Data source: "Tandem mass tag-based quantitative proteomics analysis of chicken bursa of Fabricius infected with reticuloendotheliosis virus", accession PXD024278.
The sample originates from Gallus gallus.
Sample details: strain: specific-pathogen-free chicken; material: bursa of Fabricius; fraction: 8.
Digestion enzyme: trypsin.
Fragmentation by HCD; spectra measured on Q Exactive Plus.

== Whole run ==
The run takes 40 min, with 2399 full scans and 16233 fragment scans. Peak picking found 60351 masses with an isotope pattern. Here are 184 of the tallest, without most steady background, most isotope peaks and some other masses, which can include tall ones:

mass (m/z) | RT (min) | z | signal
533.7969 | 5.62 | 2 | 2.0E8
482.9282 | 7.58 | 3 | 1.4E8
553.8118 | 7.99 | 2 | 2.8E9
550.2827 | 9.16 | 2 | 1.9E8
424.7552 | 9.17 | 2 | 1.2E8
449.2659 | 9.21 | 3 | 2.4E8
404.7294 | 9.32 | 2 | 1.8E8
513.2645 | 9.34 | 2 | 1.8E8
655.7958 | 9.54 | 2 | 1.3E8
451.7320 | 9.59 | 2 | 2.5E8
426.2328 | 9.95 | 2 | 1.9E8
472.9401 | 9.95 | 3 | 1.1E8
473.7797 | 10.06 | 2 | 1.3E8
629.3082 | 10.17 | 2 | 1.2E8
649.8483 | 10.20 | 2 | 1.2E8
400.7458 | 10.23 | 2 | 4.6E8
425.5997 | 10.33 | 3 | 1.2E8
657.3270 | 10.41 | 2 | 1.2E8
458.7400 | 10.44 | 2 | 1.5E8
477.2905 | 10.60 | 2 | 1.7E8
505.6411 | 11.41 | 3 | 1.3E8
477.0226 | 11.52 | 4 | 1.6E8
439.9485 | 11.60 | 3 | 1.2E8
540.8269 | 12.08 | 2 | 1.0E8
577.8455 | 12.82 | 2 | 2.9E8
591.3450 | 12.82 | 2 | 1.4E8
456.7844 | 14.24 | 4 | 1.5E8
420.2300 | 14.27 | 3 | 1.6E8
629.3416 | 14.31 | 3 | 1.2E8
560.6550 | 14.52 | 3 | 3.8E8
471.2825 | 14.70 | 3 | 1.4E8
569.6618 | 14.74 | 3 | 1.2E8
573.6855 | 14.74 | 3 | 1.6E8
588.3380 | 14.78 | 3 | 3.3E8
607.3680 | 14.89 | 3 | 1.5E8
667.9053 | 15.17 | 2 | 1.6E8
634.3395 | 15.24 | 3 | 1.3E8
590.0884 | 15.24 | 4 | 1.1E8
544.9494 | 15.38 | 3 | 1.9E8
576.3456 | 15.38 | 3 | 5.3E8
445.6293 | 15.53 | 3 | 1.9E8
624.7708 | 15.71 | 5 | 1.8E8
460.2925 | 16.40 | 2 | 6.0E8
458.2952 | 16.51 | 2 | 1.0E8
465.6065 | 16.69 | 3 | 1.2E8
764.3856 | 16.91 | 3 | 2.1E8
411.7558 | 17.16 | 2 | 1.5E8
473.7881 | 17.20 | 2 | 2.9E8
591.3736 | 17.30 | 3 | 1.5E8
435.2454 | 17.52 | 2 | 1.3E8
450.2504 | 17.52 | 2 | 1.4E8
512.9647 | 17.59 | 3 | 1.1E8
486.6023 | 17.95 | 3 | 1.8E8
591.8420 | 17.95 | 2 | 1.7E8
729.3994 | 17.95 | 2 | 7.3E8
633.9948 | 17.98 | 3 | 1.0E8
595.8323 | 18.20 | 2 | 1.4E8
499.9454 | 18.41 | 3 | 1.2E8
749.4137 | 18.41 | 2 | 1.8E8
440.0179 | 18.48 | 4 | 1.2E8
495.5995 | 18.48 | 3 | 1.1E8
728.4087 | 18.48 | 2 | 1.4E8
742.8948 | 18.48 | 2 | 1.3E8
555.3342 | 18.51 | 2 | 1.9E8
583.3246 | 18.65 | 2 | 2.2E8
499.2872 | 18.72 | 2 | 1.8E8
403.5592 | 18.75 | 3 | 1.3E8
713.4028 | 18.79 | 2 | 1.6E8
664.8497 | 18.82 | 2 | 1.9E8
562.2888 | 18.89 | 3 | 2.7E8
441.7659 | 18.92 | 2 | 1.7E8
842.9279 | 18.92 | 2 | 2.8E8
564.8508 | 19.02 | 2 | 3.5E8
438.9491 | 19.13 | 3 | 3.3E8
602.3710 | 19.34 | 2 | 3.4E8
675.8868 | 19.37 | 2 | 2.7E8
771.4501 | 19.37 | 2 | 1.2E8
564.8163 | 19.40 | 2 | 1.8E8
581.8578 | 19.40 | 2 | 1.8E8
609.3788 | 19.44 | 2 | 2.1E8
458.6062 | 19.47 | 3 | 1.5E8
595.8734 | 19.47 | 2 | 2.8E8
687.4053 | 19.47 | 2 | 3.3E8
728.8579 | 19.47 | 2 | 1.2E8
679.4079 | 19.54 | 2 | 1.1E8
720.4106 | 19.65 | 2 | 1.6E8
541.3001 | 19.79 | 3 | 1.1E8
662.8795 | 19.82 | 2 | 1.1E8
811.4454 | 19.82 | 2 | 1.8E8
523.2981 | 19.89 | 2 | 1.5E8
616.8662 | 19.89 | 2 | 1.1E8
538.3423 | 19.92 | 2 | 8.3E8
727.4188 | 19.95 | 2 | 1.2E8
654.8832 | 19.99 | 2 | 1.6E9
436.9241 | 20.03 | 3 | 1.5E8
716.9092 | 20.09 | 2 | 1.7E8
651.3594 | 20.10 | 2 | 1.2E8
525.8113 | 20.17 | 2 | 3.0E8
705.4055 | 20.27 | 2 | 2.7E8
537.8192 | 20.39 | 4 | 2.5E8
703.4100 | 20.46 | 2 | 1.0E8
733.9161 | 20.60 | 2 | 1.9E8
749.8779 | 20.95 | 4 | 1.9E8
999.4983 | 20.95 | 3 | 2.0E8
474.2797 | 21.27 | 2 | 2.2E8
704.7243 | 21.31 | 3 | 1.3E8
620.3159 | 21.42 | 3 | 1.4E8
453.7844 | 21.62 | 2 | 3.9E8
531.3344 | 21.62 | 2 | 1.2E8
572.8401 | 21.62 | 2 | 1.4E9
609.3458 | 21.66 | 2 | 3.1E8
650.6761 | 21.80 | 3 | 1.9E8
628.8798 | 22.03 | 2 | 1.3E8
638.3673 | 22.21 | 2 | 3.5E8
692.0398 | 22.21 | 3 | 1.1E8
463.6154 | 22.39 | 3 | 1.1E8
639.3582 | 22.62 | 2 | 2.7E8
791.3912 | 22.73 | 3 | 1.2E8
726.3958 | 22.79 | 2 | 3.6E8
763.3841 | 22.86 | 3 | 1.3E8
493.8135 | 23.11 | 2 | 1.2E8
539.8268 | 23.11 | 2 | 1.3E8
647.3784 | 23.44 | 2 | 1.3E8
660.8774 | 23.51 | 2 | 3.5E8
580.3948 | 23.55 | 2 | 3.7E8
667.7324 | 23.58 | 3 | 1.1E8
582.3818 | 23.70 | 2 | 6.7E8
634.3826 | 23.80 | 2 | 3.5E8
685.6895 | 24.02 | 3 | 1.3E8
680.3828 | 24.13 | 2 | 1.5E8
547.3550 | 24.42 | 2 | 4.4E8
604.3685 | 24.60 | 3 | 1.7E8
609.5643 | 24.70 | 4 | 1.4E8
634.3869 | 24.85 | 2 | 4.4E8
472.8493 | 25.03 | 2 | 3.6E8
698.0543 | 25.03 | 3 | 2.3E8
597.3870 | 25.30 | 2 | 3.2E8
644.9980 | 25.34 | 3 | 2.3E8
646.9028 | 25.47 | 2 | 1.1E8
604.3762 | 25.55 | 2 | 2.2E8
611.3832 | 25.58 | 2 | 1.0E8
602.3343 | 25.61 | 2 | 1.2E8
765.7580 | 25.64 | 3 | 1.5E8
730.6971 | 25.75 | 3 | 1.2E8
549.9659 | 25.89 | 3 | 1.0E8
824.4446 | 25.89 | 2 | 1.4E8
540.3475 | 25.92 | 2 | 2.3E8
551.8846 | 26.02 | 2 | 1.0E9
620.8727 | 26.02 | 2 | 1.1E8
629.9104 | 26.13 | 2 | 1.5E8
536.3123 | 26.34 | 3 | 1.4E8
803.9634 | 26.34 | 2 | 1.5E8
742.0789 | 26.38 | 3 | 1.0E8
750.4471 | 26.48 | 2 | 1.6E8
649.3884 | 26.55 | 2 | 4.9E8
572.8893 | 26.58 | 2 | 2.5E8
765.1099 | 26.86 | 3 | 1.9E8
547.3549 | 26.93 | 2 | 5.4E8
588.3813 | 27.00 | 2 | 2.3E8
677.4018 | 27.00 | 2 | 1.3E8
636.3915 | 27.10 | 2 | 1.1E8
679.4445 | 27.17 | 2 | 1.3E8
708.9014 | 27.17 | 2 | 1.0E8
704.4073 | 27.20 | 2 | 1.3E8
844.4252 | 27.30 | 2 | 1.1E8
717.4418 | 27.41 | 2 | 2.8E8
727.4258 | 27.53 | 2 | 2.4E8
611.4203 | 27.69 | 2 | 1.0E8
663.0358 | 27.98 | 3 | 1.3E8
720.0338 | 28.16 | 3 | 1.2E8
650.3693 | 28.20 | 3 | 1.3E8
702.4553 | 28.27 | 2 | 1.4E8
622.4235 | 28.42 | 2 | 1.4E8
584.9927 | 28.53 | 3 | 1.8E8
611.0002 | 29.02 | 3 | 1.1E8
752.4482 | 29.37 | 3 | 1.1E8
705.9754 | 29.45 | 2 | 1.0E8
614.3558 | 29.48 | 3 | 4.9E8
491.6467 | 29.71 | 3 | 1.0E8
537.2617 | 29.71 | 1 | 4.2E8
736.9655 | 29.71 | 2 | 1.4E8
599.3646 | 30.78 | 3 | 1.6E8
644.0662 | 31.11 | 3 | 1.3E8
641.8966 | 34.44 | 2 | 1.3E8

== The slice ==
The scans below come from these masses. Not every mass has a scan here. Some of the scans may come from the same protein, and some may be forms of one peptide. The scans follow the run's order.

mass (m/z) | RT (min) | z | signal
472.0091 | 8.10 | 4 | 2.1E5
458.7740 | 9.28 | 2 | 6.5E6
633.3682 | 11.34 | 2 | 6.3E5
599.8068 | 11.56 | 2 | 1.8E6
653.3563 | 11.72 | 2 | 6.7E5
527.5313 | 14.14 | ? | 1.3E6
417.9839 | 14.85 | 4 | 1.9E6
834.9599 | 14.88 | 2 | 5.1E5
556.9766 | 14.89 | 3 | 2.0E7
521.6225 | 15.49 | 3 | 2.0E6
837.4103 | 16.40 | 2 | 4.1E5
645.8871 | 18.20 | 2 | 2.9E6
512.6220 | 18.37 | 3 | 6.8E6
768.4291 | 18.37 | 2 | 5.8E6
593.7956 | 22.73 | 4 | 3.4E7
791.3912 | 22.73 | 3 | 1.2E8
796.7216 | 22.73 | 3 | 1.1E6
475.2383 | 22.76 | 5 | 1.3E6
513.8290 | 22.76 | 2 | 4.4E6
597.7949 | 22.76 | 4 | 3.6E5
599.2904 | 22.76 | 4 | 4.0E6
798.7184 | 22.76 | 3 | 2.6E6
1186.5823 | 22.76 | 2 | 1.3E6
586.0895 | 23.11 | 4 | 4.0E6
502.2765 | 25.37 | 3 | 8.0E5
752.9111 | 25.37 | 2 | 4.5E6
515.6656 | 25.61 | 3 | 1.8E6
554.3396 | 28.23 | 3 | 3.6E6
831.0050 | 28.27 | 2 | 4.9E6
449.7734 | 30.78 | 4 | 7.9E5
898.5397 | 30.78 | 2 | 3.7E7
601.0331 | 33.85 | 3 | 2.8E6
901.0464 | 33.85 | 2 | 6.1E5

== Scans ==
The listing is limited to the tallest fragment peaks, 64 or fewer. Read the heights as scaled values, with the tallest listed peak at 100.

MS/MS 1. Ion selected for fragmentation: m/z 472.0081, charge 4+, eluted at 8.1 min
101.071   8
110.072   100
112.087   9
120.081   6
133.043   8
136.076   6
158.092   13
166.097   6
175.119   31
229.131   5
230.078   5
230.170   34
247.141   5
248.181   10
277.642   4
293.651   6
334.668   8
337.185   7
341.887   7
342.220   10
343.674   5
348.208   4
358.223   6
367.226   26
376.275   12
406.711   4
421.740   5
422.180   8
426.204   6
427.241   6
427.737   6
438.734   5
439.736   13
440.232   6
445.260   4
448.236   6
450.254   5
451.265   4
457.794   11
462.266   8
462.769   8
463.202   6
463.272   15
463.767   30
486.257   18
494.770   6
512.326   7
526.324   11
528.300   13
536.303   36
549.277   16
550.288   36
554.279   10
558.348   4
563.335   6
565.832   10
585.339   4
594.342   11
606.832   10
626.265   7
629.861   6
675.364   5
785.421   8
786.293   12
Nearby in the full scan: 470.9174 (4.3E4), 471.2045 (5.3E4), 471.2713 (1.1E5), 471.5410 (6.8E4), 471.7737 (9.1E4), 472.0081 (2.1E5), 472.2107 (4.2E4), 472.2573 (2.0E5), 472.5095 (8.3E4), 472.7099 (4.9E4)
Suggested sequence: (tmt)-RAQQEEQLHC(cam)K(tmt) (confidence 65%)
Protein: Centrosomal protein 128 (CEP128, A0A8V0XJI2), if the peptide is right
Interpreted peaks: {"376.275": "y1", "536.303": "y2", "337.185": "y3^2", "421.740": "b5^2", "486.257": "b6^2", "550.288": "b7^2", "606.832": "b8^2", "675.364": "b9^2", "348.208": "b4-H2O^2", "101.071": "imm(Q)", "110.072": "imm(H)", "112.087": "imm(R-NH3)", "133.043": "imm(C(cam))", "230.170": "whole tag"}

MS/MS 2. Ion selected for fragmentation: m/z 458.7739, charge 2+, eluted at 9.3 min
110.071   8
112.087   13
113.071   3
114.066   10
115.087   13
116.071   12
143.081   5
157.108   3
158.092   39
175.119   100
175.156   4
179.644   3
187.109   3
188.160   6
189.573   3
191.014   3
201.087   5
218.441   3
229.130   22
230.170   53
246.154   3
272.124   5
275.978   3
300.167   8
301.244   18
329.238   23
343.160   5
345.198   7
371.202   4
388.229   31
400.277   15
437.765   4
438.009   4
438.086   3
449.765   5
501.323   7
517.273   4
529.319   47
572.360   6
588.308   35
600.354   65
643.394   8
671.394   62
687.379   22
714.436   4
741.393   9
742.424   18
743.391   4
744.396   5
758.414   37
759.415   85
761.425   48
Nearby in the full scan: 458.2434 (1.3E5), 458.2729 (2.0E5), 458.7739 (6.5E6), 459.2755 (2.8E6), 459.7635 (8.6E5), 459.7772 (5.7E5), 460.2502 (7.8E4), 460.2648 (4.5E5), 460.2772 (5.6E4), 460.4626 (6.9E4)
Suggested sequence: (tmt)-VAEAAAR (confidence 85%)
Protein: Arginine--tRNA ligase, cytoplasmic (RARS1, Q5ZM11)
Interpreted peaks: {"175.119": "y1", "246.154": "y2", "388.229": "y4", "517.273": "y5", "588.308": "y6", "329.238": "b1", "400.277": "b2", "529.319": "b3", "600.354": "b4", "671.394": "b5", "742.424": "b6", "157.108": "y1-H2O", "158.092": "y1-NH3", "229.130": "y2-NH3", "300.167": "y3-NH3", "371.202": "y4-NH3", "301.244": "a1", "501.323": "a3", "572.360": "a4", "643.394": "a5", "714.436": "a6", "449.765": "p-H2O^2", "115.087": "int. AA-CO", "143.081": "int. AA", "201.087": "int. AE", "272.124": "int. AEA", "343.160": "int. AEAA", "112.087": "imm(R-NH3)", "230.170": "whole tag"}

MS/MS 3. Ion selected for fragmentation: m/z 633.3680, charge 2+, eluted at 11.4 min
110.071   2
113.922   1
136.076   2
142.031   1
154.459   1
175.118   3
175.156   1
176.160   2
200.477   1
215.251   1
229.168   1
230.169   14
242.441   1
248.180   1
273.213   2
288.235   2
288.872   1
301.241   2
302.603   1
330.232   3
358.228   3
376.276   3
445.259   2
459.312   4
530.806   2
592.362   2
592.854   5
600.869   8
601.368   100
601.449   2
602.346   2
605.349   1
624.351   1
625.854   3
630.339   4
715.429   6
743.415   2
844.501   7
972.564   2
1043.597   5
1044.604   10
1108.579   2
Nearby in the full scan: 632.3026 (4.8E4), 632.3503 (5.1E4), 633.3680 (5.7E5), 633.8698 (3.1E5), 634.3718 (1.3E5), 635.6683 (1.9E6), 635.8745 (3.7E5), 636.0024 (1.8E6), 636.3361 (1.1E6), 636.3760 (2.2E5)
Suggested sequence: (tmt)-QSGQIM(ox)K(tmt) (confidence 75%)
Protein: Arginine--tRNA ligase, cytoplasmic (RARS1, Q5ZM11), if the peptide is right
Interpreted peaks: {"376.276": "y1", "358.228": "b1", "445.259": "b2", "630.339": "b4", "743.415": "b5", "459.312": "y2-CH4SO", "330.232": "a1", "602.346": "a4", "715.429": "a5", "601.368": "p-CH4SO^2", "230.169": "whole tag"}

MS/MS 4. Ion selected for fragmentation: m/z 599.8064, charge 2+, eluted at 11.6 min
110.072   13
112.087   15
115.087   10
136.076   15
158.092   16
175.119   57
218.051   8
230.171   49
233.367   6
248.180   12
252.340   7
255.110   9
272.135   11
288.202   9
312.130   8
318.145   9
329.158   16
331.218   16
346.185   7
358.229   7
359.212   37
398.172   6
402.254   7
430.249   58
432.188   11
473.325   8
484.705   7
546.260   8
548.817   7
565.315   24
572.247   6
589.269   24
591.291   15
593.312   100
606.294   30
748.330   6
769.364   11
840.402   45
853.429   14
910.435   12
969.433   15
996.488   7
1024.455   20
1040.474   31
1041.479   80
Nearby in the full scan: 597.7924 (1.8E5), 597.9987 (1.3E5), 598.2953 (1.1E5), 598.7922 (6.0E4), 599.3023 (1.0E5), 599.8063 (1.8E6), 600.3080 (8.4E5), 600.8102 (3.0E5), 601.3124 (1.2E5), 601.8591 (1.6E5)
Suggested sequence: (tmt)-EAYPYGNR (confidence 99%)
Protein: Protein transport protein sec16 (SEC16A, A0A8V1A7G0)
Interpreted peaks: {"175.119": "y1", "346.185": "y3", "606.294": "y5", "769.364": "y6", "840.402": "y7", "359.212": "b1", "430.249": "b2", "593.312": "b3", "853.429": "b5", "158.092": "y1-NH3", "272.135": "y2-NH3", "329.158": "y3-NH3", "589.269": "y5-NH3", "331.218": "a1", "402.254": "a2", "565.315": "a3", "591.291": "p-NH3^2", "318.145": "int. PYG", "432.188": "int. PYGN", "112.087": "imm(R-NH3)", "136.076": "imm(Y)", "230.171": "whole tag"}

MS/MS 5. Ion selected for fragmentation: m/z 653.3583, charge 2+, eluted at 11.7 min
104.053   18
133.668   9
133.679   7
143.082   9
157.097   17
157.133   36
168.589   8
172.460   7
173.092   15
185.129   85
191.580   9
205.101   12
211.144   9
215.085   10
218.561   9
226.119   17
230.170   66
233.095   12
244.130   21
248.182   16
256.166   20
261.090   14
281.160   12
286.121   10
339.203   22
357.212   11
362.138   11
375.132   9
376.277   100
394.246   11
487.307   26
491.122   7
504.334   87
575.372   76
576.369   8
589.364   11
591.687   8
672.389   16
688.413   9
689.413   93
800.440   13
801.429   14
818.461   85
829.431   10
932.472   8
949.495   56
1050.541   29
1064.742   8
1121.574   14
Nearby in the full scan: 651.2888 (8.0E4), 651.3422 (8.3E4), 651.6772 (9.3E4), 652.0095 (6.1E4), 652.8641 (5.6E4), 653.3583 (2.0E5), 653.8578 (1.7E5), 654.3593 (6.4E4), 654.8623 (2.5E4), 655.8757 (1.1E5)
Suggested sequence: IAATMENAQK(tmt) (confidence 99%)
Protein: Maltose/maltodextrin-binding periplasmic protein (malE, P0AEX9, Escherichia coli)
Interpreted peaks: {"376.277": "y1", "504.334": "y2", "575.372": "y3", "689.413": "y4", "818.461": "y5", "949.495": "y6", "1050.541": "y7", "1121.574": "y8", "185.129": "b2", "256.166": "b3", "357.212": "b4", "487.307": "y2-NH3", "672.389": "y4-NH3", "800.440": "y5-H2O", "801.429": "y5-NH3", "932.472": "y6-NH3", "339.203": "b4-H2O", "157.133": "a2", "143.082": "int. AA", "173.092": "int. AT", "205.101": "int. TM-CO", "215.085": "int. TM-H2O", "226.119": "int. AAT-H2O", "233.095": "int. TM", "244.130": "int. AAT", "261.090": "int. ME", "362.138": "int. TME", "375.132": "int. MEN", "104.053": "imm(M)", "230.170": "whole tag"}

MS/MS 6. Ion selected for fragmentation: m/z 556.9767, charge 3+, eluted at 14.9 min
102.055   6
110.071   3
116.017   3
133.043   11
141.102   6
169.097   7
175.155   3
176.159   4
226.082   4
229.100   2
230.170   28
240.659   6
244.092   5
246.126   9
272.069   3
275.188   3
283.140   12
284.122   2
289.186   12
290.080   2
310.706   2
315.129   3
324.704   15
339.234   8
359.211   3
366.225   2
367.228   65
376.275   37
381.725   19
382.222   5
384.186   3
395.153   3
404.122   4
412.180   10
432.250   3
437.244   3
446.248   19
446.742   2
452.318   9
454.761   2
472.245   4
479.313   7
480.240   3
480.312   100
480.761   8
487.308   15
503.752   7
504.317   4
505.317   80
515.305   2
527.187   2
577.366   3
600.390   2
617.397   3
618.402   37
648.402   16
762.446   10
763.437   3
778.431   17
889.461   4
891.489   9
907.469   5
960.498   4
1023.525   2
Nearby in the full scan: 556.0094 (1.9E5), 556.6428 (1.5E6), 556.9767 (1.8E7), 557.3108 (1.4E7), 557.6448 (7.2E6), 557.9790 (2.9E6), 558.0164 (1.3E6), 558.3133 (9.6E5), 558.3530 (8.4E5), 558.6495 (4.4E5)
Suggested sequence: (tmt)-HIPANEC(cam)IEK(tmt) (confidence 99%)
Protein: Arginine--tRNA ligase, cytoplasmic (RARS1, Q5ZM11)
Interpreted peaks: {"376.275": "y1", "505.317": "y2", "618.402": "y3", "778.431": "y4", "907.469": "y5", "367.228": "b1", "480.312": "b2", "240.659": "b2^2", "577.366": "b3", "289.186": "b3^2", "648.402": "b4", "324.704": "b4^2", "762.446": "b5", "381.725": "b5^2", "891.489": "b6", "446.248": "b6^2", "487.308": "y2-H2O", "600.390": "y3-H2O", "889.461": "y5-H2O", "437.244": "b6-H2O^2", "339.234": "a1", "452.318": "a2", "141.102": "int. PA-CO", "169.097": "int. PA", "226.082": "int. NE-H2O", "244.092": "int. NE", "272.069": "int. EC(cam)-H2O", "283.140": "int. PAN", "290.080": "int. EC(cam)", "315.129": "int. ANE", "404.122": "int. NEC(cam)", "412.180": "int. PANE", "102.055": "imm(E)", "110.071": "imm(H)", "133.043": "imm(C(cam))", "230.170": "whole tag"}

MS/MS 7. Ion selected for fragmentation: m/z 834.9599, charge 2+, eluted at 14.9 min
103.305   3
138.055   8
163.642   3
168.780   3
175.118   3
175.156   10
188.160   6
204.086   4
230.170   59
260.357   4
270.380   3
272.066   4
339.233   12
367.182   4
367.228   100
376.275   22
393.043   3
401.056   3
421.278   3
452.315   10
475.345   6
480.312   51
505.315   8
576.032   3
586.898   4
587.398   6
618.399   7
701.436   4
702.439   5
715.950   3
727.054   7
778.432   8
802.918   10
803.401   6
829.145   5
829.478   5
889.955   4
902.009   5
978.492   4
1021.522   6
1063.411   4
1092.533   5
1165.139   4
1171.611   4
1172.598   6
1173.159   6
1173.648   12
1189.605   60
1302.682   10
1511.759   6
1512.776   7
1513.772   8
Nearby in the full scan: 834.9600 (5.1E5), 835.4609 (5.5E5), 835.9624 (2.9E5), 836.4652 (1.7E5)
Same neutral mass as scan 6, at another charge and at about the same time. The peaks in common include scan 6's b1, b2, y1, y2, y3 and y4.
Suggested sequence: (tmt)-HIPANEC(cam)IEK(tmt) (confidence 99%)
Protein: Arginine--tRNA ligase, cytoplasmic (RARS1, Q5ZM11)
Interpreted peaks: {"376.275": "y1", "505.315": "y2", "618.399": "y3", "778.432": "y4", "1021.522": "y6", "1189.605": "y8", "1302.682": "y9", "367.228": "b1", "480.312": "b2", "339.233": "a1", "452.315": "a2", "230.170": "whole tag"}

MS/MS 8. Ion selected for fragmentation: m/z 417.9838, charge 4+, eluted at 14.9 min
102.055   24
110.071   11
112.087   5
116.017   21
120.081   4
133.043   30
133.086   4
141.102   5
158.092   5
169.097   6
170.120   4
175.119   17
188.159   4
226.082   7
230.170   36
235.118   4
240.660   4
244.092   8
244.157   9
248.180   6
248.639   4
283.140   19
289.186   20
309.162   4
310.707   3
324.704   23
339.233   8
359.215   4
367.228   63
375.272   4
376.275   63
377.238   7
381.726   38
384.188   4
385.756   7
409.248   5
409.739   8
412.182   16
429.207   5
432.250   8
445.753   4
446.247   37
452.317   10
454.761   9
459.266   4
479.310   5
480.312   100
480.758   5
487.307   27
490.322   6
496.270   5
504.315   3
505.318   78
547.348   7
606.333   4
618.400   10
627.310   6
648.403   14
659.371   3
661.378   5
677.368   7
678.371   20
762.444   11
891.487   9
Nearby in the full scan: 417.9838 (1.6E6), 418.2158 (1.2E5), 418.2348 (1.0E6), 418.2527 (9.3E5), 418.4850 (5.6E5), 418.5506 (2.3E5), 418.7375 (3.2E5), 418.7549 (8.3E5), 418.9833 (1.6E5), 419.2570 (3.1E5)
The same neutral mass as scan 7, at another charge and at about the same time. Recurring here: scan 7's b1, b2, y1, y2 and y3.
Suggested sequence: (tmt)-HIPANEC(cam)IEK(tmt) (confidence 99%)
Protein: Arginine--tRNA ligase, cytoplasmic (RARS1, Q5ZM11)
Interpreted peaks: {"376.275": "y1", "505.318": "y2", "618.400": "y3", "367.228": "b1", "480.312": "b2", "240.660": "b2^2", "289.186": "b3^2", "648.403": "b4", "324.704": "b4^2", "762.444": "b5", "381.726": "b5^2", "891.487": "b6", "446.247": "b6^2", "487.307": "y2-H2O", "244.157": "y2-H2O^2", "339.233": "a1", "452.317": "a2", "141.102": "int. PA-CO", "169.097": "int. PA", "226.082": "int. NE-H2O", "244.092": "int. NE", "283.140": "int. PAN", "412.182": "int. PANE", "102.055": "imm(E)", "110.071": "imm(H)", "133.043": "imm(C(cam))", "230.170": "whole tag"}

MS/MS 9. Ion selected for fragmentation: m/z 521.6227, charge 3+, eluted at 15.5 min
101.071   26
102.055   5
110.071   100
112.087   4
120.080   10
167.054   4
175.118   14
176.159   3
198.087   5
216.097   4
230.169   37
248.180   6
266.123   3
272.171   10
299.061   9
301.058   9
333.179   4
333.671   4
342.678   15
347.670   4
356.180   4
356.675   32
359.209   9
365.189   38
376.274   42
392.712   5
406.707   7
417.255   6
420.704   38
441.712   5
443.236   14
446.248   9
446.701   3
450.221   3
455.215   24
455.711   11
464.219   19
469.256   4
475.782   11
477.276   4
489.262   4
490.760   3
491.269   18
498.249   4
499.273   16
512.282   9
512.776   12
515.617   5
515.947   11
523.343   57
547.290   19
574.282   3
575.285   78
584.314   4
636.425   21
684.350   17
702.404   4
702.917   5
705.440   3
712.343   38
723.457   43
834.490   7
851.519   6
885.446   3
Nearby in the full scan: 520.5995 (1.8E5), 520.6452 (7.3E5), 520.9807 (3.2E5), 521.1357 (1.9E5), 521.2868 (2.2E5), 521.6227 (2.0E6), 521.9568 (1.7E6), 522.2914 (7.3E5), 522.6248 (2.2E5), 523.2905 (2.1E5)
Suggested sequence: (tmt)-ESEHQSLFK(tmt) (confidence 99%)
Protein: Centrosomal protein 128 (CEP128, A0A8V0XJI2)
Interpreted peaks: {"376.274": "y1", "523.343": "y2", "636.425": "y3", "723.457": "y4", "851.519": "y5", "359.209": "b1", "446.248": "b2", "575.285": "b3", "712.343": "b4", "356.675": "b4^2", "420.704": "b5^2", "464.219": "b6^2", "705.440": "y4-H2O", "834.490": "y5-NH3", "417.255": "y5-H2O^2", "347.670": "b4-H2O^2", "455.215": "b6-H2O^2", "455.711": "b6-NH3^2", "547.290": "a3", "684.350": "a4", "515.617": "p-H2O^3", "515.947": "p-NH3^3", "198.087": "int. QS-H2O", "216.097": "int. QS", "266.123": "int. HQ", "101.071": "imm(Q)", "102.055": "imm(E)", "110.071": "imm(H)", "120.080": "imm(F)", "230.169": "whole tag"}

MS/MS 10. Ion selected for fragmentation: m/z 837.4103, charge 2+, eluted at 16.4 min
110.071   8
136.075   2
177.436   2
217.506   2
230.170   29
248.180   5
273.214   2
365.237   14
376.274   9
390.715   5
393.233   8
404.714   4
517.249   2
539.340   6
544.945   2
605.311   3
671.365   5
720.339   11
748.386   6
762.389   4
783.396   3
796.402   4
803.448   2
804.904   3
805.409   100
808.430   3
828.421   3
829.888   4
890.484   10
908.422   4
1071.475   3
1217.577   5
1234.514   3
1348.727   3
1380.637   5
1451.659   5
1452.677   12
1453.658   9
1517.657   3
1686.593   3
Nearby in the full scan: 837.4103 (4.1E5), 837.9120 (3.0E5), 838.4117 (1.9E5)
Suggested sequence: (tmt)-YM(ox)EDSTYYK(tmt) (confidence 99%)
Protein: Focal adhesion kinase 1 (PTK2, Q00944)
Interpreted peaks: {"376.274": "y1", "539.340": "y2", "803.448": "y4", "890.484": "y5", "393.233": "b1", "605.311": "b3-CH4SO", "720.339": "b4-CH4SO", "908.422": "b6-CH4SO", "1071.475": "b7-CH4SO", "365.237": "a1", "805.409": "p-CH4SO^2", "828.421": "p-H2O^2", "136.075": "imm(Y)", "230.170": "whole tag"}

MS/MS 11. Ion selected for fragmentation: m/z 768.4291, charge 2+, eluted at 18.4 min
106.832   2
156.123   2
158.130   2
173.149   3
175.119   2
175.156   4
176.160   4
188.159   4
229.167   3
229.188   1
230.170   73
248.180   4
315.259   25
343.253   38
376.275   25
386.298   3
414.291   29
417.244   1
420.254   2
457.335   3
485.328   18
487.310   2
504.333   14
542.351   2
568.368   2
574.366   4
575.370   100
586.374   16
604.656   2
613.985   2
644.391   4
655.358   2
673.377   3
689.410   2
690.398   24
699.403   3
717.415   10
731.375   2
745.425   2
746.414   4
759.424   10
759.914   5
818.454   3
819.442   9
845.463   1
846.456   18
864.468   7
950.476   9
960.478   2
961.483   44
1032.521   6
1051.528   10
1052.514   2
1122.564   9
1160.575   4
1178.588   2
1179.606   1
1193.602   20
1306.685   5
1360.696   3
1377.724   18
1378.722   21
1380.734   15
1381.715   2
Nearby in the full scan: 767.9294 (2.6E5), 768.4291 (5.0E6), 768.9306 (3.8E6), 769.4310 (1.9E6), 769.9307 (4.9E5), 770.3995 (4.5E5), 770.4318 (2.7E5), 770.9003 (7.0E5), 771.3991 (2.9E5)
Compared with scan 5, this peptide measures about 230.14 Da heavier. The peaks in common include scan 5's y1, y2 and y3.
Suggested sequence: (tmt)-IAATMEN(deam)AQK(tmt) (confidence 99%)
Protein: Maltose/maltodextrin-binding periplasmic protein (malE, P0AEX9, Escherichia coli)
Interpreted peaks: {"376.275": "y1", "504.333": "y2", "575.370": "y3", "690.398": "y4", "819.442": "y5", "950.476": "y6", "1051.528": "y7", "1122.564": "y8", "1193.602": "y9", "343.253": "b1", "414.291": "b2", "485.328": "b3", "586.374": "b4", "717.415": "b5", "846.456": "b6", "961.483": "b7", "1032.521": "b8", "1160.575": "b9", "487.310": "y2-NH3", "673.377": "y4-NH3", "568.368": "b4-H2O", "699.403": "b5-H2O", "315.259": "a1", "386.298": "a2", "457.335": "a3", "759.424": "p-H2O^2", "759.914": "p-NH3^2", "230.170": "whole tag"}

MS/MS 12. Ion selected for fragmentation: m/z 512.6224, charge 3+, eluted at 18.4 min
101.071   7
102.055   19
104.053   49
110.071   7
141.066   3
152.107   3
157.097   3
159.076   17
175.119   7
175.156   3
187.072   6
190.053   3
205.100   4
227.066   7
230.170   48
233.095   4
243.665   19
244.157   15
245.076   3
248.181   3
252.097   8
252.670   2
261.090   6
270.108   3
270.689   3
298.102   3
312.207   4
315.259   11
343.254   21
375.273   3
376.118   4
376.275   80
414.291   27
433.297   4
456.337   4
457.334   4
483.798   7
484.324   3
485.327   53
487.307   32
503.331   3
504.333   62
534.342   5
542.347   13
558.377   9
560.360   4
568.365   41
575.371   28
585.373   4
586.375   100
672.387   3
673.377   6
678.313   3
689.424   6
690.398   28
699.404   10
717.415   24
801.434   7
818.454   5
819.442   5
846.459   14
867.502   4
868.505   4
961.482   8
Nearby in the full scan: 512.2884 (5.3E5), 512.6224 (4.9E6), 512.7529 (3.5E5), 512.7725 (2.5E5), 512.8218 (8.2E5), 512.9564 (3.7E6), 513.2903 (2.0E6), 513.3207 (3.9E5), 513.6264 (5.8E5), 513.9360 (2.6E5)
Same neutral mass as scan 11, in a different charge state and at about the same time. Shared peaks include that scan's b5, b6, b7, y1, y2, y3, y4 and y5.
Suggested sequence: (tmt)-IAATMEN(deam)AQK(tmt) (confidence 99%)
Protein: Maltose/maltodextrin-binding periplasmic protein (malE, P0AEX9, Escherichia coli)
Interpreted peaks: {"376.275": "y1", "504.333": "y2", "252.670": "y2^2", "575.371": "y3", "690.398": "y4", "819.442": "y5", "343.254": "b1", "414.291": "b2", "485.327": "b3", "586.375": "b4", "717.415": "b5", "846.459": "b6", "961.482": "b7", "487.307": "y2-NH3", "244.157": "y2-NH3^2", "672.387": "y4-H2O", "673.377": "y4-NH3", "801.434": "y5-H2O", "568.365": "b4-H2O", "699.404": "b5-H2O", "315.259": "a1", "457.334": "a3", "558.377": "a4", "689.424": "a5", "159.076": "int. N(deam)A-CO", "187.072": "int. N(deam)A", "205.100": "int. TM-CO", "227.066": "int. EN(deam)-H2O", "233.095": "int. TM", "245.076": "int. EN(deam)", "261.090": "int. ME", "376.118": "int. MEN(deam)", "101.071": "imm(Q)", "102.055": "imm(E)", "104.053": "imm(M)", "230.170": "whole tag"}

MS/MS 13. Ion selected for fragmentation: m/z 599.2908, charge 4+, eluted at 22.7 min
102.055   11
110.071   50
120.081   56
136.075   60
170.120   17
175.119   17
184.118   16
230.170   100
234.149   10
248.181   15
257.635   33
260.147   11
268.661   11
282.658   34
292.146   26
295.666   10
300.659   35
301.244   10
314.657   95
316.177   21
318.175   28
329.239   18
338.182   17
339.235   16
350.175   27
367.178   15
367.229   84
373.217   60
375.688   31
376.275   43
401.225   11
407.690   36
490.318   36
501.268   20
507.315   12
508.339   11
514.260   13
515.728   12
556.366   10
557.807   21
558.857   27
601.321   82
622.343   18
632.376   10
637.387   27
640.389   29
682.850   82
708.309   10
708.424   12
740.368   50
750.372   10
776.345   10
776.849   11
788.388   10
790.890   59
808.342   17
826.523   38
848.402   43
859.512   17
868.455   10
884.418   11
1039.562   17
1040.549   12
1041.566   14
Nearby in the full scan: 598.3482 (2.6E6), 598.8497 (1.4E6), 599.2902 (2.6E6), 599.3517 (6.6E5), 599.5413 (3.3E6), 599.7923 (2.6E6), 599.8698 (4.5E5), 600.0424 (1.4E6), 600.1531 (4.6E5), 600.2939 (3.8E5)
Suggested sequence: (tmt)-HM(ox)NADTDYSIAEAAFNK(tmt) plus a sodium ion in place of a proton (+21.982 Da), site not determined (confidence 90%)
Protein: Maltose/maltodextrin-binding periplasmic protein (malE, P0AEX9, Escherichia coli)
Interpreted peaks: {"376.275": "y1", "490.318": "y2", "637.387": "y3", "708.424": "y4", "501.268": "y7^2", "557.807": "y8^2", "601.321": "y9^2", "682.850": "y10^2", "740.368": "y11^2", "790.890": "y12^2", "848.402": "y13^2", "367.229": "b1", "184.118": "b1^2", "514.260": "b2", "257.635": "b2^2", "314.657": "b3^2", "350.175": "b4^2", "407.690": "b5^2", "515.728": "b7^2", "808.342": "b12^2", "750.372": "b5-CH4SO", "339.235": "a1", "110.071": "imm(H)", "120.081": "imm(F)", "136.075": "imm(Y)", "230.170": "whole tag"}

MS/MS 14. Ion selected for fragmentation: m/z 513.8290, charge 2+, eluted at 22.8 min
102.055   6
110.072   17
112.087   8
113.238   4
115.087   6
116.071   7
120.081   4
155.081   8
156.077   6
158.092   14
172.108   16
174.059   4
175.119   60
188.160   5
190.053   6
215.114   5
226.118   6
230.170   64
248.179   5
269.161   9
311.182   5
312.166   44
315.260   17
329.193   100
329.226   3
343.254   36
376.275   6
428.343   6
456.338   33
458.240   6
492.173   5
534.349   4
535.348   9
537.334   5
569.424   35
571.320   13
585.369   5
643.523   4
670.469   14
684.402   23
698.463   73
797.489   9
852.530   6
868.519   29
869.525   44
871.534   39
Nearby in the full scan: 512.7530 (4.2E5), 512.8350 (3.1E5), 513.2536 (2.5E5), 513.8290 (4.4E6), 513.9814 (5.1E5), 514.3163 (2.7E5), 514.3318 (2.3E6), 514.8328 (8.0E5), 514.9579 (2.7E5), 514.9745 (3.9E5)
Suggested sequence: (tmt)-LILEPGR (confidence 98%)
Protein: Serine/threonine-protein kinase TBK1 (TBK1, A0A8V0YQ76)
Interpreted peaks: {"175.119": "y1", "329.193": "y3", "458.240": "y4", "571.320": "y5", "684.402": "y6", "343.254": "b1", "456.338": "b2", "569.424": "b3", "698.463": "b4", "158.092": "y1-NH3", "215.114": "y2-NH3", "311.182": "y3-H2O", "312.166": "y3-NH3", "315.260": "a1", "428.343": "a2", "670.469": "a4", "155.081": "int. PG", "102.055": "imm(E)", "112.087": "imm(R-NH3)", "230.170": "whole tag"}

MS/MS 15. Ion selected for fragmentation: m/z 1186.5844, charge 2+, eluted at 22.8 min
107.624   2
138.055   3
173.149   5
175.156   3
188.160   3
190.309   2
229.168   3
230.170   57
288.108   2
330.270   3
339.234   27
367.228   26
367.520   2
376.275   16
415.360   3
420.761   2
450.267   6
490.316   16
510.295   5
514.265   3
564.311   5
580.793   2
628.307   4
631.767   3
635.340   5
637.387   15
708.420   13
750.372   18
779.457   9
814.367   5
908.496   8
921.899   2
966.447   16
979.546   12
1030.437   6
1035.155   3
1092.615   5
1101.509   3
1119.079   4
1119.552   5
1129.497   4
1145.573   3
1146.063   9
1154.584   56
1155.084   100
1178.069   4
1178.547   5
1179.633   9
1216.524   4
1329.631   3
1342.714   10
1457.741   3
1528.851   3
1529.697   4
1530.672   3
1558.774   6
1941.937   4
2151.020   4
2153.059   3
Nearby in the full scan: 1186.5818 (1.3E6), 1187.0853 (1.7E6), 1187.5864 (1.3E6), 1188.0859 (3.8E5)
Relative to scan 13, the neutral mass is about 21.98 Da lighter. The peaks in common include that scan's b1, b2, y1, y2, y3 and y4.
Suggested sequence: (tmt)-HM(ox)NADTDYSIAEAAFNK(tmt) (confidence 99%)
Protein: Maltose/maltodextrin-binding periplasmic protein (malE, P0AEX9, Escherichia coli)
Interpreted peaks: {"376.275": "y1", "490.316": "y2", "637.387": "y3", "708.420": "y4", "779.457": "y5", "908.496": "y6", "979.546": "y7", "1092.615": "y8", "1179.633": "y9", "1342.714": "y10", "1457.741": "y11", "1558.774": "y12", "367.228": "b1", "514.265": "b2", "628.307": "b3", "814.367": "b5", "1030.437": "b7", "1941.937": "y16-CH4SO", "450.267": "b2-CH4SO", "635.340": "b4-CH4SO", "750.372": "b5-CH4SO", "966.447": "b7-CH4SO", "631.767": "b9-H2O^2", "1529.697": "b12-CH4SO", "339.234": "a1", "1154.584": "p-CH4SO^2", "1178.069": "p-NH3^2", "230.170": "whole tag", "1155.084": "p-CH4SO^2 isotope"}

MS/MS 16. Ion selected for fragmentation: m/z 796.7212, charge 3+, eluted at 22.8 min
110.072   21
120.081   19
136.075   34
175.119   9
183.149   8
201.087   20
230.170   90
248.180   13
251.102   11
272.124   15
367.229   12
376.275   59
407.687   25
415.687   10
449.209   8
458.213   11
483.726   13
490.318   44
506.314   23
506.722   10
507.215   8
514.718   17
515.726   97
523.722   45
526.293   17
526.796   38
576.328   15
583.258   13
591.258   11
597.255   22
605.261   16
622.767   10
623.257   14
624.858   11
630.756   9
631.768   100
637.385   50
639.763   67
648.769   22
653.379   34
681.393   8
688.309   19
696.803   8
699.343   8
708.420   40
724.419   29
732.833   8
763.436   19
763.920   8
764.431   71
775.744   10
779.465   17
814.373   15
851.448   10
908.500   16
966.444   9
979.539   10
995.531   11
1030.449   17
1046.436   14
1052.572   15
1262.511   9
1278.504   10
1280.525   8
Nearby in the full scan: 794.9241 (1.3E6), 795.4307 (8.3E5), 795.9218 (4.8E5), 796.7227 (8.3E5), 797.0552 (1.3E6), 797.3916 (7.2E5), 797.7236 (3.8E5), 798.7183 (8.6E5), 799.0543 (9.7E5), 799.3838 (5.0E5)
Against scan 15, this peptide measures about 15.99 Da heavier. Shared peaks include scan 15's b1, y1, y2, y3, y4, y5, y6 and y7. Moved by the same mass: that scan's b7 to 1046.436.
Suggested sequence: (tmt)-HM(diox)NADTDYSIAEAAFNK(tmt) (confidence 85%)
Protein: Maltose/maltodextrin-binding periplasmic protein (malE, P0AEX9, Escherichia coli)
Interpreted peaks: {"376.275": "y1", "490.318": "y2", "637.385": "y3", "708.420": "y4", "779.465": "y5", "908.500": "y6", "979.539": "y7", "367.229": "b1", "415.687": "b5^2", "1046.436": "b7", "523.722": "b7^2", "605.261": "b8^2", "648.769": "b9^2", "514.718": "b7-H2O^2", "639.763": "b9-H2O^2", "696.803": "b10-NH3^2", "272.124": "int. AEA", "110.072": "imm(H)", "120.081": "imm(F)", "136.075": "imm(Y)", "230.170": "whole tag"}

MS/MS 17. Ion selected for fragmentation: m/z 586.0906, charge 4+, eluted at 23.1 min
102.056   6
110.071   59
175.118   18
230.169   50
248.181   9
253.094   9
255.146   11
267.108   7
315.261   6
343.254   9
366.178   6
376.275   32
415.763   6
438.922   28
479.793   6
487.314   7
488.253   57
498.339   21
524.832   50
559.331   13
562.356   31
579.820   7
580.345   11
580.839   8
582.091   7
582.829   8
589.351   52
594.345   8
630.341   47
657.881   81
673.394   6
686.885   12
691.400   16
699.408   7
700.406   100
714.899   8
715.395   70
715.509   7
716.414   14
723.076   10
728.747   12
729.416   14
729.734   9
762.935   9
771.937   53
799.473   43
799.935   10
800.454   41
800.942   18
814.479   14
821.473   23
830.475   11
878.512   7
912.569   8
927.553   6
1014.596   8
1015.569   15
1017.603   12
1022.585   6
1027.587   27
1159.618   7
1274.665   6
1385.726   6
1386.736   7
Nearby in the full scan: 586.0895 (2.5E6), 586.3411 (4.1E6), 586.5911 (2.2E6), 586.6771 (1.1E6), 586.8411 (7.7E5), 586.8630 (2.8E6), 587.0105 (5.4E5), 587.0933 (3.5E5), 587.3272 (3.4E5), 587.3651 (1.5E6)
Suggested sequence: (tmt)-EEVIVLDHEK(tmt)EWK(tmt) (confidence 99%)
Protein: Arginine--tRNA ligase, cytoplasmic (RARS1, Q5ZM11)
Interpreted peaks: {"376.275": "y1", "562.356": "y2", "691.400": "y3", "524.832": "y4^2", "589.351": "y5^2", "657.881": "y6^2", "438.922": "y6^3", "715.395": "y7^2", "771.937": "y8^2", "821.473": "y9^2", "927.553": "y11^2", "488.253": "b2", "700.406": "b4", "799.473": "b5", "912.569": "b6", "1027.587": "b7", "582.829": "b8^2", "673.394": "y3-H2O", "580.345": "y5-H2O^2", "580.839": "y5-NH3^2", "762.935": "y8-H2O^2", "559.331": "a3", "253.094": "int. DH", "267.108": "int. HE", "366.178": "int. LDH", "102.056": "imm(E)", "110.071": "imm(H)", "230.169": "whole tag"}

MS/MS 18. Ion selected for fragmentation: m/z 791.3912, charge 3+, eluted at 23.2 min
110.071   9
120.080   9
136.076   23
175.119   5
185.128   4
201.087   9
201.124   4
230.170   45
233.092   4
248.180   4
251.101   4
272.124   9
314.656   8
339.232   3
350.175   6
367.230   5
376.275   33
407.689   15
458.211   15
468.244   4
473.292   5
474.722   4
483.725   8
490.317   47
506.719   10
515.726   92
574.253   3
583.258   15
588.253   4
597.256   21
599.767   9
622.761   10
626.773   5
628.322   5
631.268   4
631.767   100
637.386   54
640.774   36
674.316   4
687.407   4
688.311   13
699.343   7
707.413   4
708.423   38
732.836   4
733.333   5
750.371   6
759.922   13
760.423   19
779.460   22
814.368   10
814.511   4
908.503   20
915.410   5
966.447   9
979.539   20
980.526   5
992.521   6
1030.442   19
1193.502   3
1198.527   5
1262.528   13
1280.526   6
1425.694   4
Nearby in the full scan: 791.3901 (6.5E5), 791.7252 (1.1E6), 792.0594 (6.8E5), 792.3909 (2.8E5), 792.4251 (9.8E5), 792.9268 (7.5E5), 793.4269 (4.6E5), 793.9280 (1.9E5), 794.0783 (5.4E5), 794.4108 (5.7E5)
The same neutral mass as scan 15, at another charge and at about the same time. The peaks in common include scan 15's b7, y1, y2, y3, y4, y5, y6 and y7.
Suggested sequence: (tmt)-HM(ox)NADTDYSIAEAAFNK(tmt) (confidence 99%)
Protein: Maltose/maltodextrin-binding periplasmic protein (malE, P0AEX9, Escherichia coli)
Interpreted peaks: {"376.275": "y1", "490.317": "y2", "637.386": "y3", "708.423": "y4", "779.460": "y5", "908.503": "y6", "979.539": "y7", "367.230": "b1", "314.656": "b3^2", "699.343": "b4", "350.175": "b4^2", "814.368": "b5", "407.689": "b5^2", "915.410": "b6", "458.211": "b6^2", "1030.442": "b7", "515.726": "b7^2", "1193.502": "b8", "597.256": "b8^2", "1280.526": "b9", "640.774": "b9^2", "732.836": "b11^2", "473.292": "y2-NH3", "750.371": "b5-CH4SO", "966.447": "b7-CH4SO", "506.719": "b7-H2O^2", "588.253": "b8-H2O^2", "1262.528": "b9-H2O", "631.767": "b9-H2O^2", "688.311": "b10-H2O^2", "339.232": "a1", "185.128": "int. IA", "201.087": "int. AE", "201.124": "int. SI", "233.092": "int. YS-H2O", "251.101": "int. YS", "272.124": "int. AEA", "110.071": "imm(H)", "120.080": "imm(F)", "136.076": "imm(Y)", "230.170": "whole tag", "733.333": "b11^2 isotope"}

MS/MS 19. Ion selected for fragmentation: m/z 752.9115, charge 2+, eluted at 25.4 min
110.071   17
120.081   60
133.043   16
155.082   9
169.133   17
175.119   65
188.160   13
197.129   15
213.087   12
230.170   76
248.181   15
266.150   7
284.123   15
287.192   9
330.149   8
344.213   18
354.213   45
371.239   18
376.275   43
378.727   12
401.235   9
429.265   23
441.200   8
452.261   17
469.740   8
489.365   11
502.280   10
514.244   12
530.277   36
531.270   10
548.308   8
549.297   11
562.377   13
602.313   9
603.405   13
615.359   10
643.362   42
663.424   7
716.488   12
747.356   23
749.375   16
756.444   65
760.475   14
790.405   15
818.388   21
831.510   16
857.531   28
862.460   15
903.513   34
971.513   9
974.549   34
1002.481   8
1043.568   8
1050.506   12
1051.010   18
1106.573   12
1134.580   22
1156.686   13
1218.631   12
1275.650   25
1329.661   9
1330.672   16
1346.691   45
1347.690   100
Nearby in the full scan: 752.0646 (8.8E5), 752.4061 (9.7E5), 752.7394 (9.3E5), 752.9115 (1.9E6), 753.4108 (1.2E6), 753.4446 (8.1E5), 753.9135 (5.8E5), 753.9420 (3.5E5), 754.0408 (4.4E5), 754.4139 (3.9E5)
Suggested sequence: (tmt)-GGGEILFAC(cam)PVR (confidence 99%)
Protein: RNA 3'-terminal phosphate cyclase-like protein (RCL1, A0A8V0YA32)
Interpreted peaks: {"175.119": "y1", "371.239": "y3", "531.270": "y4", "602.313": "y5", "749.375": "y6", "862.460": "y7", "1218.631": "y11", "287.192": "b1", "344.213": "b2", "401.235": "b3", "530.277": "b4", "643.362": "b5", "756.444": "b6", "903.513": "b7", "974.549": "b8", "1134.580": "b9", "354.213": "y3-NH3", "514.244": "y4-NH3", "502.280": "a4", "120.081": "imm(F)", "133.043": "imm(C(cam))", "230.170": "whole tag"}

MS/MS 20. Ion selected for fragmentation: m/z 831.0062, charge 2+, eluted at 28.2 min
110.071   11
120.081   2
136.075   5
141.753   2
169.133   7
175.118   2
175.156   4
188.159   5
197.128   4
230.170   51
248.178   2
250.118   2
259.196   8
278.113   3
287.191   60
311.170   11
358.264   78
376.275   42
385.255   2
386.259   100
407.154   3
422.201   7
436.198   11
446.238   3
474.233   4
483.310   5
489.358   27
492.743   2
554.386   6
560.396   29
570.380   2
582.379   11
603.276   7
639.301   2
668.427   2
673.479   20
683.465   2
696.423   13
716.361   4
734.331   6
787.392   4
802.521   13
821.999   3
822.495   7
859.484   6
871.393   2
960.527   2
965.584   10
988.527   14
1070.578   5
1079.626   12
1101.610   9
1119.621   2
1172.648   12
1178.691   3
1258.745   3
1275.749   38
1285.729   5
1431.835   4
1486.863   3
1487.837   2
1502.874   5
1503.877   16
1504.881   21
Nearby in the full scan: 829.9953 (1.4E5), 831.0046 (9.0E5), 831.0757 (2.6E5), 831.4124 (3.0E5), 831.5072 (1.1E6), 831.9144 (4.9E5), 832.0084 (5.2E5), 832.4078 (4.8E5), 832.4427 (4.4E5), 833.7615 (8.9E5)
Suggested sequence: (tmt)-GVPVNYELALK(tmt) (confidence 99%)
Protein: Protein sel-1 homolog 1 (SEL1L, A0A8V0XTH6)
Interpreted peaks: {"376.275": "y1", "489.358": "y2", "560.396": "y3", "673.479": "y4", "802.521": "y5", "965.584": "y6", "1079.626": "y7", "1178.691": "y8", "1275.749": "y9", "287.191": "b1", "386.259": "b2", "483.310": "b3", "582.379": "b4", "696.423": "b5", "859.484": "b6", "988.527": "b7", "1101.610": "b8", "1172.648": "b9", "1285.729": "b10", "259.196": "a1", "358.264": "a2", "554.386": "a4", "668.427": "a5", "960.527": "a7", "821.999": "p-H2O^2", "822.495": "p-NH3^2", "169.133": "int. VP-CO", "197.128": "int. VP", "250.118": "int. NY-CO", "278.113": "int. NY", "311.170": "int. PVN", "407.154": "int. NYE", "474.233": "int. PVNY", "603.276": "int. PVNYE", "716.361": "int. PVNYEL", "136.075": "imm(Y)", "230.170": "whole tag"}

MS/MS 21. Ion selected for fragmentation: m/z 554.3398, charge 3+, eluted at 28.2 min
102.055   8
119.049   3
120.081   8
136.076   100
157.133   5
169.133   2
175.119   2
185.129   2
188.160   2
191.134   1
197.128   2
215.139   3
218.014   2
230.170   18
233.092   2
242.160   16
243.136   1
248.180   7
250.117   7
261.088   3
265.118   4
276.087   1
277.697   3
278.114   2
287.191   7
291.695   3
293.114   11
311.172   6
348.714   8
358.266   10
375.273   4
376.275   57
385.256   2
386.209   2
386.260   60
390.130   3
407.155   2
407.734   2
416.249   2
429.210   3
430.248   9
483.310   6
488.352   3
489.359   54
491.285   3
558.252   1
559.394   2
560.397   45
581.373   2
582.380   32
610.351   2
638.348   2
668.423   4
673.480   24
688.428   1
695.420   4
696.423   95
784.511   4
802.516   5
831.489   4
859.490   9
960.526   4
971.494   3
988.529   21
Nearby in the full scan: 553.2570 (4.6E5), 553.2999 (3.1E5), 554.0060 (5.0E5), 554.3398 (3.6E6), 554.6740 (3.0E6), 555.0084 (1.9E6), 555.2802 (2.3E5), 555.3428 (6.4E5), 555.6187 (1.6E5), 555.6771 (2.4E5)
The same neutral mass as scan 20, in a different charge state and at about the same time. Recurring here: scan 20's b5, b6, b7, y1, y2, y3, y4 and y5.
Suggested sequence: (tmt)-GVPVNYELALK(tmt) (confidence 99%)
Protein: Protein sel-1 homolog 1 (SEL1L, A0A8V0XTH6)
Interpreted peaks: {"376.275": "y1", "489.359": "y2", "560.397": "y3", "673.480": "y4", "802.516": "y5", "287.191": "b1", "386.260": "b2", "483.310": "b3", "582.380": "b4", "696.423": "b5", "859.490": "b6", "988.529": "b7", "784.511": "y5-H2O", "971.494": "b7-NH3", "358.266": "a2", "831.489": "a6", "157.133": "int. LA-CO", "169.133": "int. VP-CO", "185.129": "int. LA", "197.128": "int. VP", "215.139": "int. EL-CO", "243.136": "int. EL", "250.117": "int. NY-CO", "265.118": "int. YE-CO", "278.114": "int. NY", "293.114": "int. YE", "311.172": "int. PVN", "407.155": "int. NYE", "102.055": "imm(E)", "136.076": "imm(Y)", "230.170": "whole tag"}

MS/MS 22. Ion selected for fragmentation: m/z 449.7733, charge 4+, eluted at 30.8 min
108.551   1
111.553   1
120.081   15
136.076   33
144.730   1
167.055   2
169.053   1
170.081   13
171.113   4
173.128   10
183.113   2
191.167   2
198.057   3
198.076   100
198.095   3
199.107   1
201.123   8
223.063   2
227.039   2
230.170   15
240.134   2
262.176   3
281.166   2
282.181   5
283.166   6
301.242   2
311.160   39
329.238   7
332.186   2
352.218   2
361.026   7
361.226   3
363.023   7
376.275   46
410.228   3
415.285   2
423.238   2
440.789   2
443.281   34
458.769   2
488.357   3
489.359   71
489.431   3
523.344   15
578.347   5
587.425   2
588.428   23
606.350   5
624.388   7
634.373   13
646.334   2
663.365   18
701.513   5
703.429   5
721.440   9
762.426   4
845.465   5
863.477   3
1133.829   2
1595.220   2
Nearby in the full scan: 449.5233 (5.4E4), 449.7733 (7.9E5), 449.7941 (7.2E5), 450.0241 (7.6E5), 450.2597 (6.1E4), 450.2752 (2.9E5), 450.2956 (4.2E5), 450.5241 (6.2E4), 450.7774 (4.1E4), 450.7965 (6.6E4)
Suggested sequence: (tmt)-VNYGVTVLPTFK(tmt) (confidence 99%)
Protein: Maltose/maltodextrin-binding periplasmic protein (malE, P0AEX9, Escherichia coli)
Interpreted peaks: {"376.275": "y1", "523.344": "y2", "262.176": "y2^2", "624.388": "y3", "721.440": "y4", "361.226": "y4^2", "329.238": "b1", "443.281": "b2", "606.350": "b3", "663.365": "b4", "762.426": "b5", "863.477": "b6", "703.429": "y4-H2O", "352.218": "y4-H2O^2", "646.334": "b4-NH3", "845.465": "b6-H2O", "301.242": "a1", "415.285": "a2", "578.347": "a3", "120.081": "imm(F)", "136.076": "imm(Y)", "230.170": "whole tag"}

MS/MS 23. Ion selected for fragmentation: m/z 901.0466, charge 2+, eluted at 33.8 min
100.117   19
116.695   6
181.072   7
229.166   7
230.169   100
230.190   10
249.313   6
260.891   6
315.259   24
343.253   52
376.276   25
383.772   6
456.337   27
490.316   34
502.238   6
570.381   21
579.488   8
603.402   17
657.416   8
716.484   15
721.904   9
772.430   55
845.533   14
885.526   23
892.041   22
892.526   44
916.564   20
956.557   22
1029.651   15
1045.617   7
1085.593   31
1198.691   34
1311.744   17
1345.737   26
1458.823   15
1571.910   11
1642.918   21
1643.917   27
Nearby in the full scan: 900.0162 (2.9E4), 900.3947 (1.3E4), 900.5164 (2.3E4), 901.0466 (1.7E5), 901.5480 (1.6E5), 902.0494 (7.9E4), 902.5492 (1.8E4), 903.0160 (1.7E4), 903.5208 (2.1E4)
Suggested sequence: (tmt)-LLNSDLAELINK(tmt) (confidence 99%)
Protein: Focal adhesion kinase 1 (PTK2, Q00944)
Interpreted peaks: {"376.276": "y1", "490.316": "y2", "603.402": "y3", "716.484": "y4", "845.533": "y5", "916.564": "y6", "1029.651": "y7", "1345.737": "y10", "1458.823": "y11", "343.253": "b1", "456.337": "b2", "570.381": "b3", "657.416": "b4", "772.430": "b5", "885.526": "b6", "956.557": "b7", "1085.593": "b8", "1198.691": "b9", "315.259": "a1", "892.041": "p-H2O^2", "892.526": "p-NH3^2", "230.169": "whole tag"}

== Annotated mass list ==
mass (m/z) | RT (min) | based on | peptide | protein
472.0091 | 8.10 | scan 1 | (tmt)-RAQQEEQLHC(cam)K(tmt) (uncertain) | CEP128, if the peptide is right
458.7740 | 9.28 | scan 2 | (tmt)-VAEAAAR | RARS1
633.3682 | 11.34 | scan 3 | (tmt)-QSGQIM(ox)K(tmt) (uncertain) | RARS1, if the peptide is right
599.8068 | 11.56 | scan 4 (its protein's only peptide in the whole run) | (tmt)-EAYPYGNR | SEC16A (rests on one peptide)
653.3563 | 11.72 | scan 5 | IAATMENAQK(tmt) | malE
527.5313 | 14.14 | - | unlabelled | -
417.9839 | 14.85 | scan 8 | (tmt)-HIPANEC(cam)IEK(tmt) | RARS1
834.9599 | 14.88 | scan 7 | (tmt)-HIPANEC(cam)IEK(tmt) | RARS1
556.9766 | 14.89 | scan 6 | (tmt)-HIPANEC(cam)IEK(tmt) | RARS1
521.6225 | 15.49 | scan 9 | (tmt)-ESEHQSLFK(tmt) | CEP128
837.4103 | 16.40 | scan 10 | (tmt)-YM(ox)EDSTYYK(tmt) | PTK2
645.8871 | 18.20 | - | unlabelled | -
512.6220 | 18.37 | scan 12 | (tmt)-IAATMEN(deam)AQK(tmt) | malE
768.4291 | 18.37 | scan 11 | (tmt)-IAATMEN(deam)AQK(tmt) | malE
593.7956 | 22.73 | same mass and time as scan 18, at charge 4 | (tmt)-HM(ox)NADTDYSIAEAAFNK(tmt) | malE
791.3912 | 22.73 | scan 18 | (tmt)-HM(ox)NADTDYSIAEAAFNK(tmt) | malE
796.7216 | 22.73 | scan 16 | (tmt)-HM(diox)NADTDYSIAEAAFNK(tmt) | malE
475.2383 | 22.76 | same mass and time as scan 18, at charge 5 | (tmt)-HM(ox)NADTDYSIAEAAFNK(tmt) | malE
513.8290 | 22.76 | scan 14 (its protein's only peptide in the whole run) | (tmt)-LILEPGR | TBK1 (rests on one peptide)
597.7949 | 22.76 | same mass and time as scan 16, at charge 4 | (tmt)-HM(diox)NADTDYSIAEAAFNK(tmt) | malE
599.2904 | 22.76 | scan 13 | (tmt)-HM(ox)NADTDYSIAEAAFNK(tmt) plus a sodium ion in place of a proton (+21.982 Da), site not determined | malE
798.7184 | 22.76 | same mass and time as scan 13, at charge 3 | (tmt)-HM(ox)NADTDYSIAEAAFNK(tmt) with a sodium ion in place of a proton (+21.982 Da); the site is not settled | malE
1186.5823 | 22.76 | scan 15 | (tmt)-HM(ox)NADTDYSIAEAAFNK(tmt) | malE
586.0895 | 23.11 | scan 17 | (tmt)-EEVIVLDHEK(tmt)EWK(tmt) | RARS1
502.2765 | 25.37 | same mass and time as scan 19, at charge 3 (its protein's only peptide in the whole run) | (tmt)-GGGEILFAC(cam)PVR | RCL1 (rests on one peptide)
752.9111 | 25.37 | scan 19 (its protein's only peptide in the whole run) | (tmt)-GGGEILFAC(cam)PVR | RCL1 (rests on one peptide)
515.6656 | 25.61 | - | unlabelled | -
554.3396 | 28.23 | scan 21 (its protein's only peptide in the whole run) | (tmt)-GVPVNYELALK(tmt) | SEL1L (rests on one peptide)
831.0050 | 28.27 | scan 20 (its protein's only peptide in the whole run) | (tmt)-GVPVNYELALK(tmt) | SEL1L (rests on one peptide)
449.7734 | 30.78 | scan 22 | (tmt)-VNYGVTVLPTFK(tmt) | malE
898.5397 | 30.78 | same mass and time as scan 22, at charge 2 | (tmt)-VNYGVTVLPTFK(tmt) | malE
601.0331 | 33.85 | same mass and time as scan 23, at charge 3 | (tmt)-LLNSDLAELINK(tmt) | PTK2
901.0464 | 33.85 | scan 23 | (tmt)-LLNSDLAELINK(tmt) | PTK2

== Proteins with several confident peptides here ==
- Scans 2, 6, 7, 8 and 17: 3 peptides of Arginine--tRNA ligase, cytoplasmic (RARS1, Q5ZM11). These scans cover residues 5-11, 145-154 and 562-574 of its 661 residues. Scan 3 may belong here too.
- Scans 5, 11, 12, 13, 15, 16, 18 and 22: 3 peptides of Maltose/maltodextrin-binding periplasmic protein (malE, P0AEX9, Escherichia coli). These scans cover residues 229-245, 266-277 and 343-352 of its 396 residues.
- Scans 10 and 23: 2 peptides of Focal adhesion kinase 1 (PTK2, Q00944). These scans cover residues 570-578 and 990-1001 of its 1053 residues.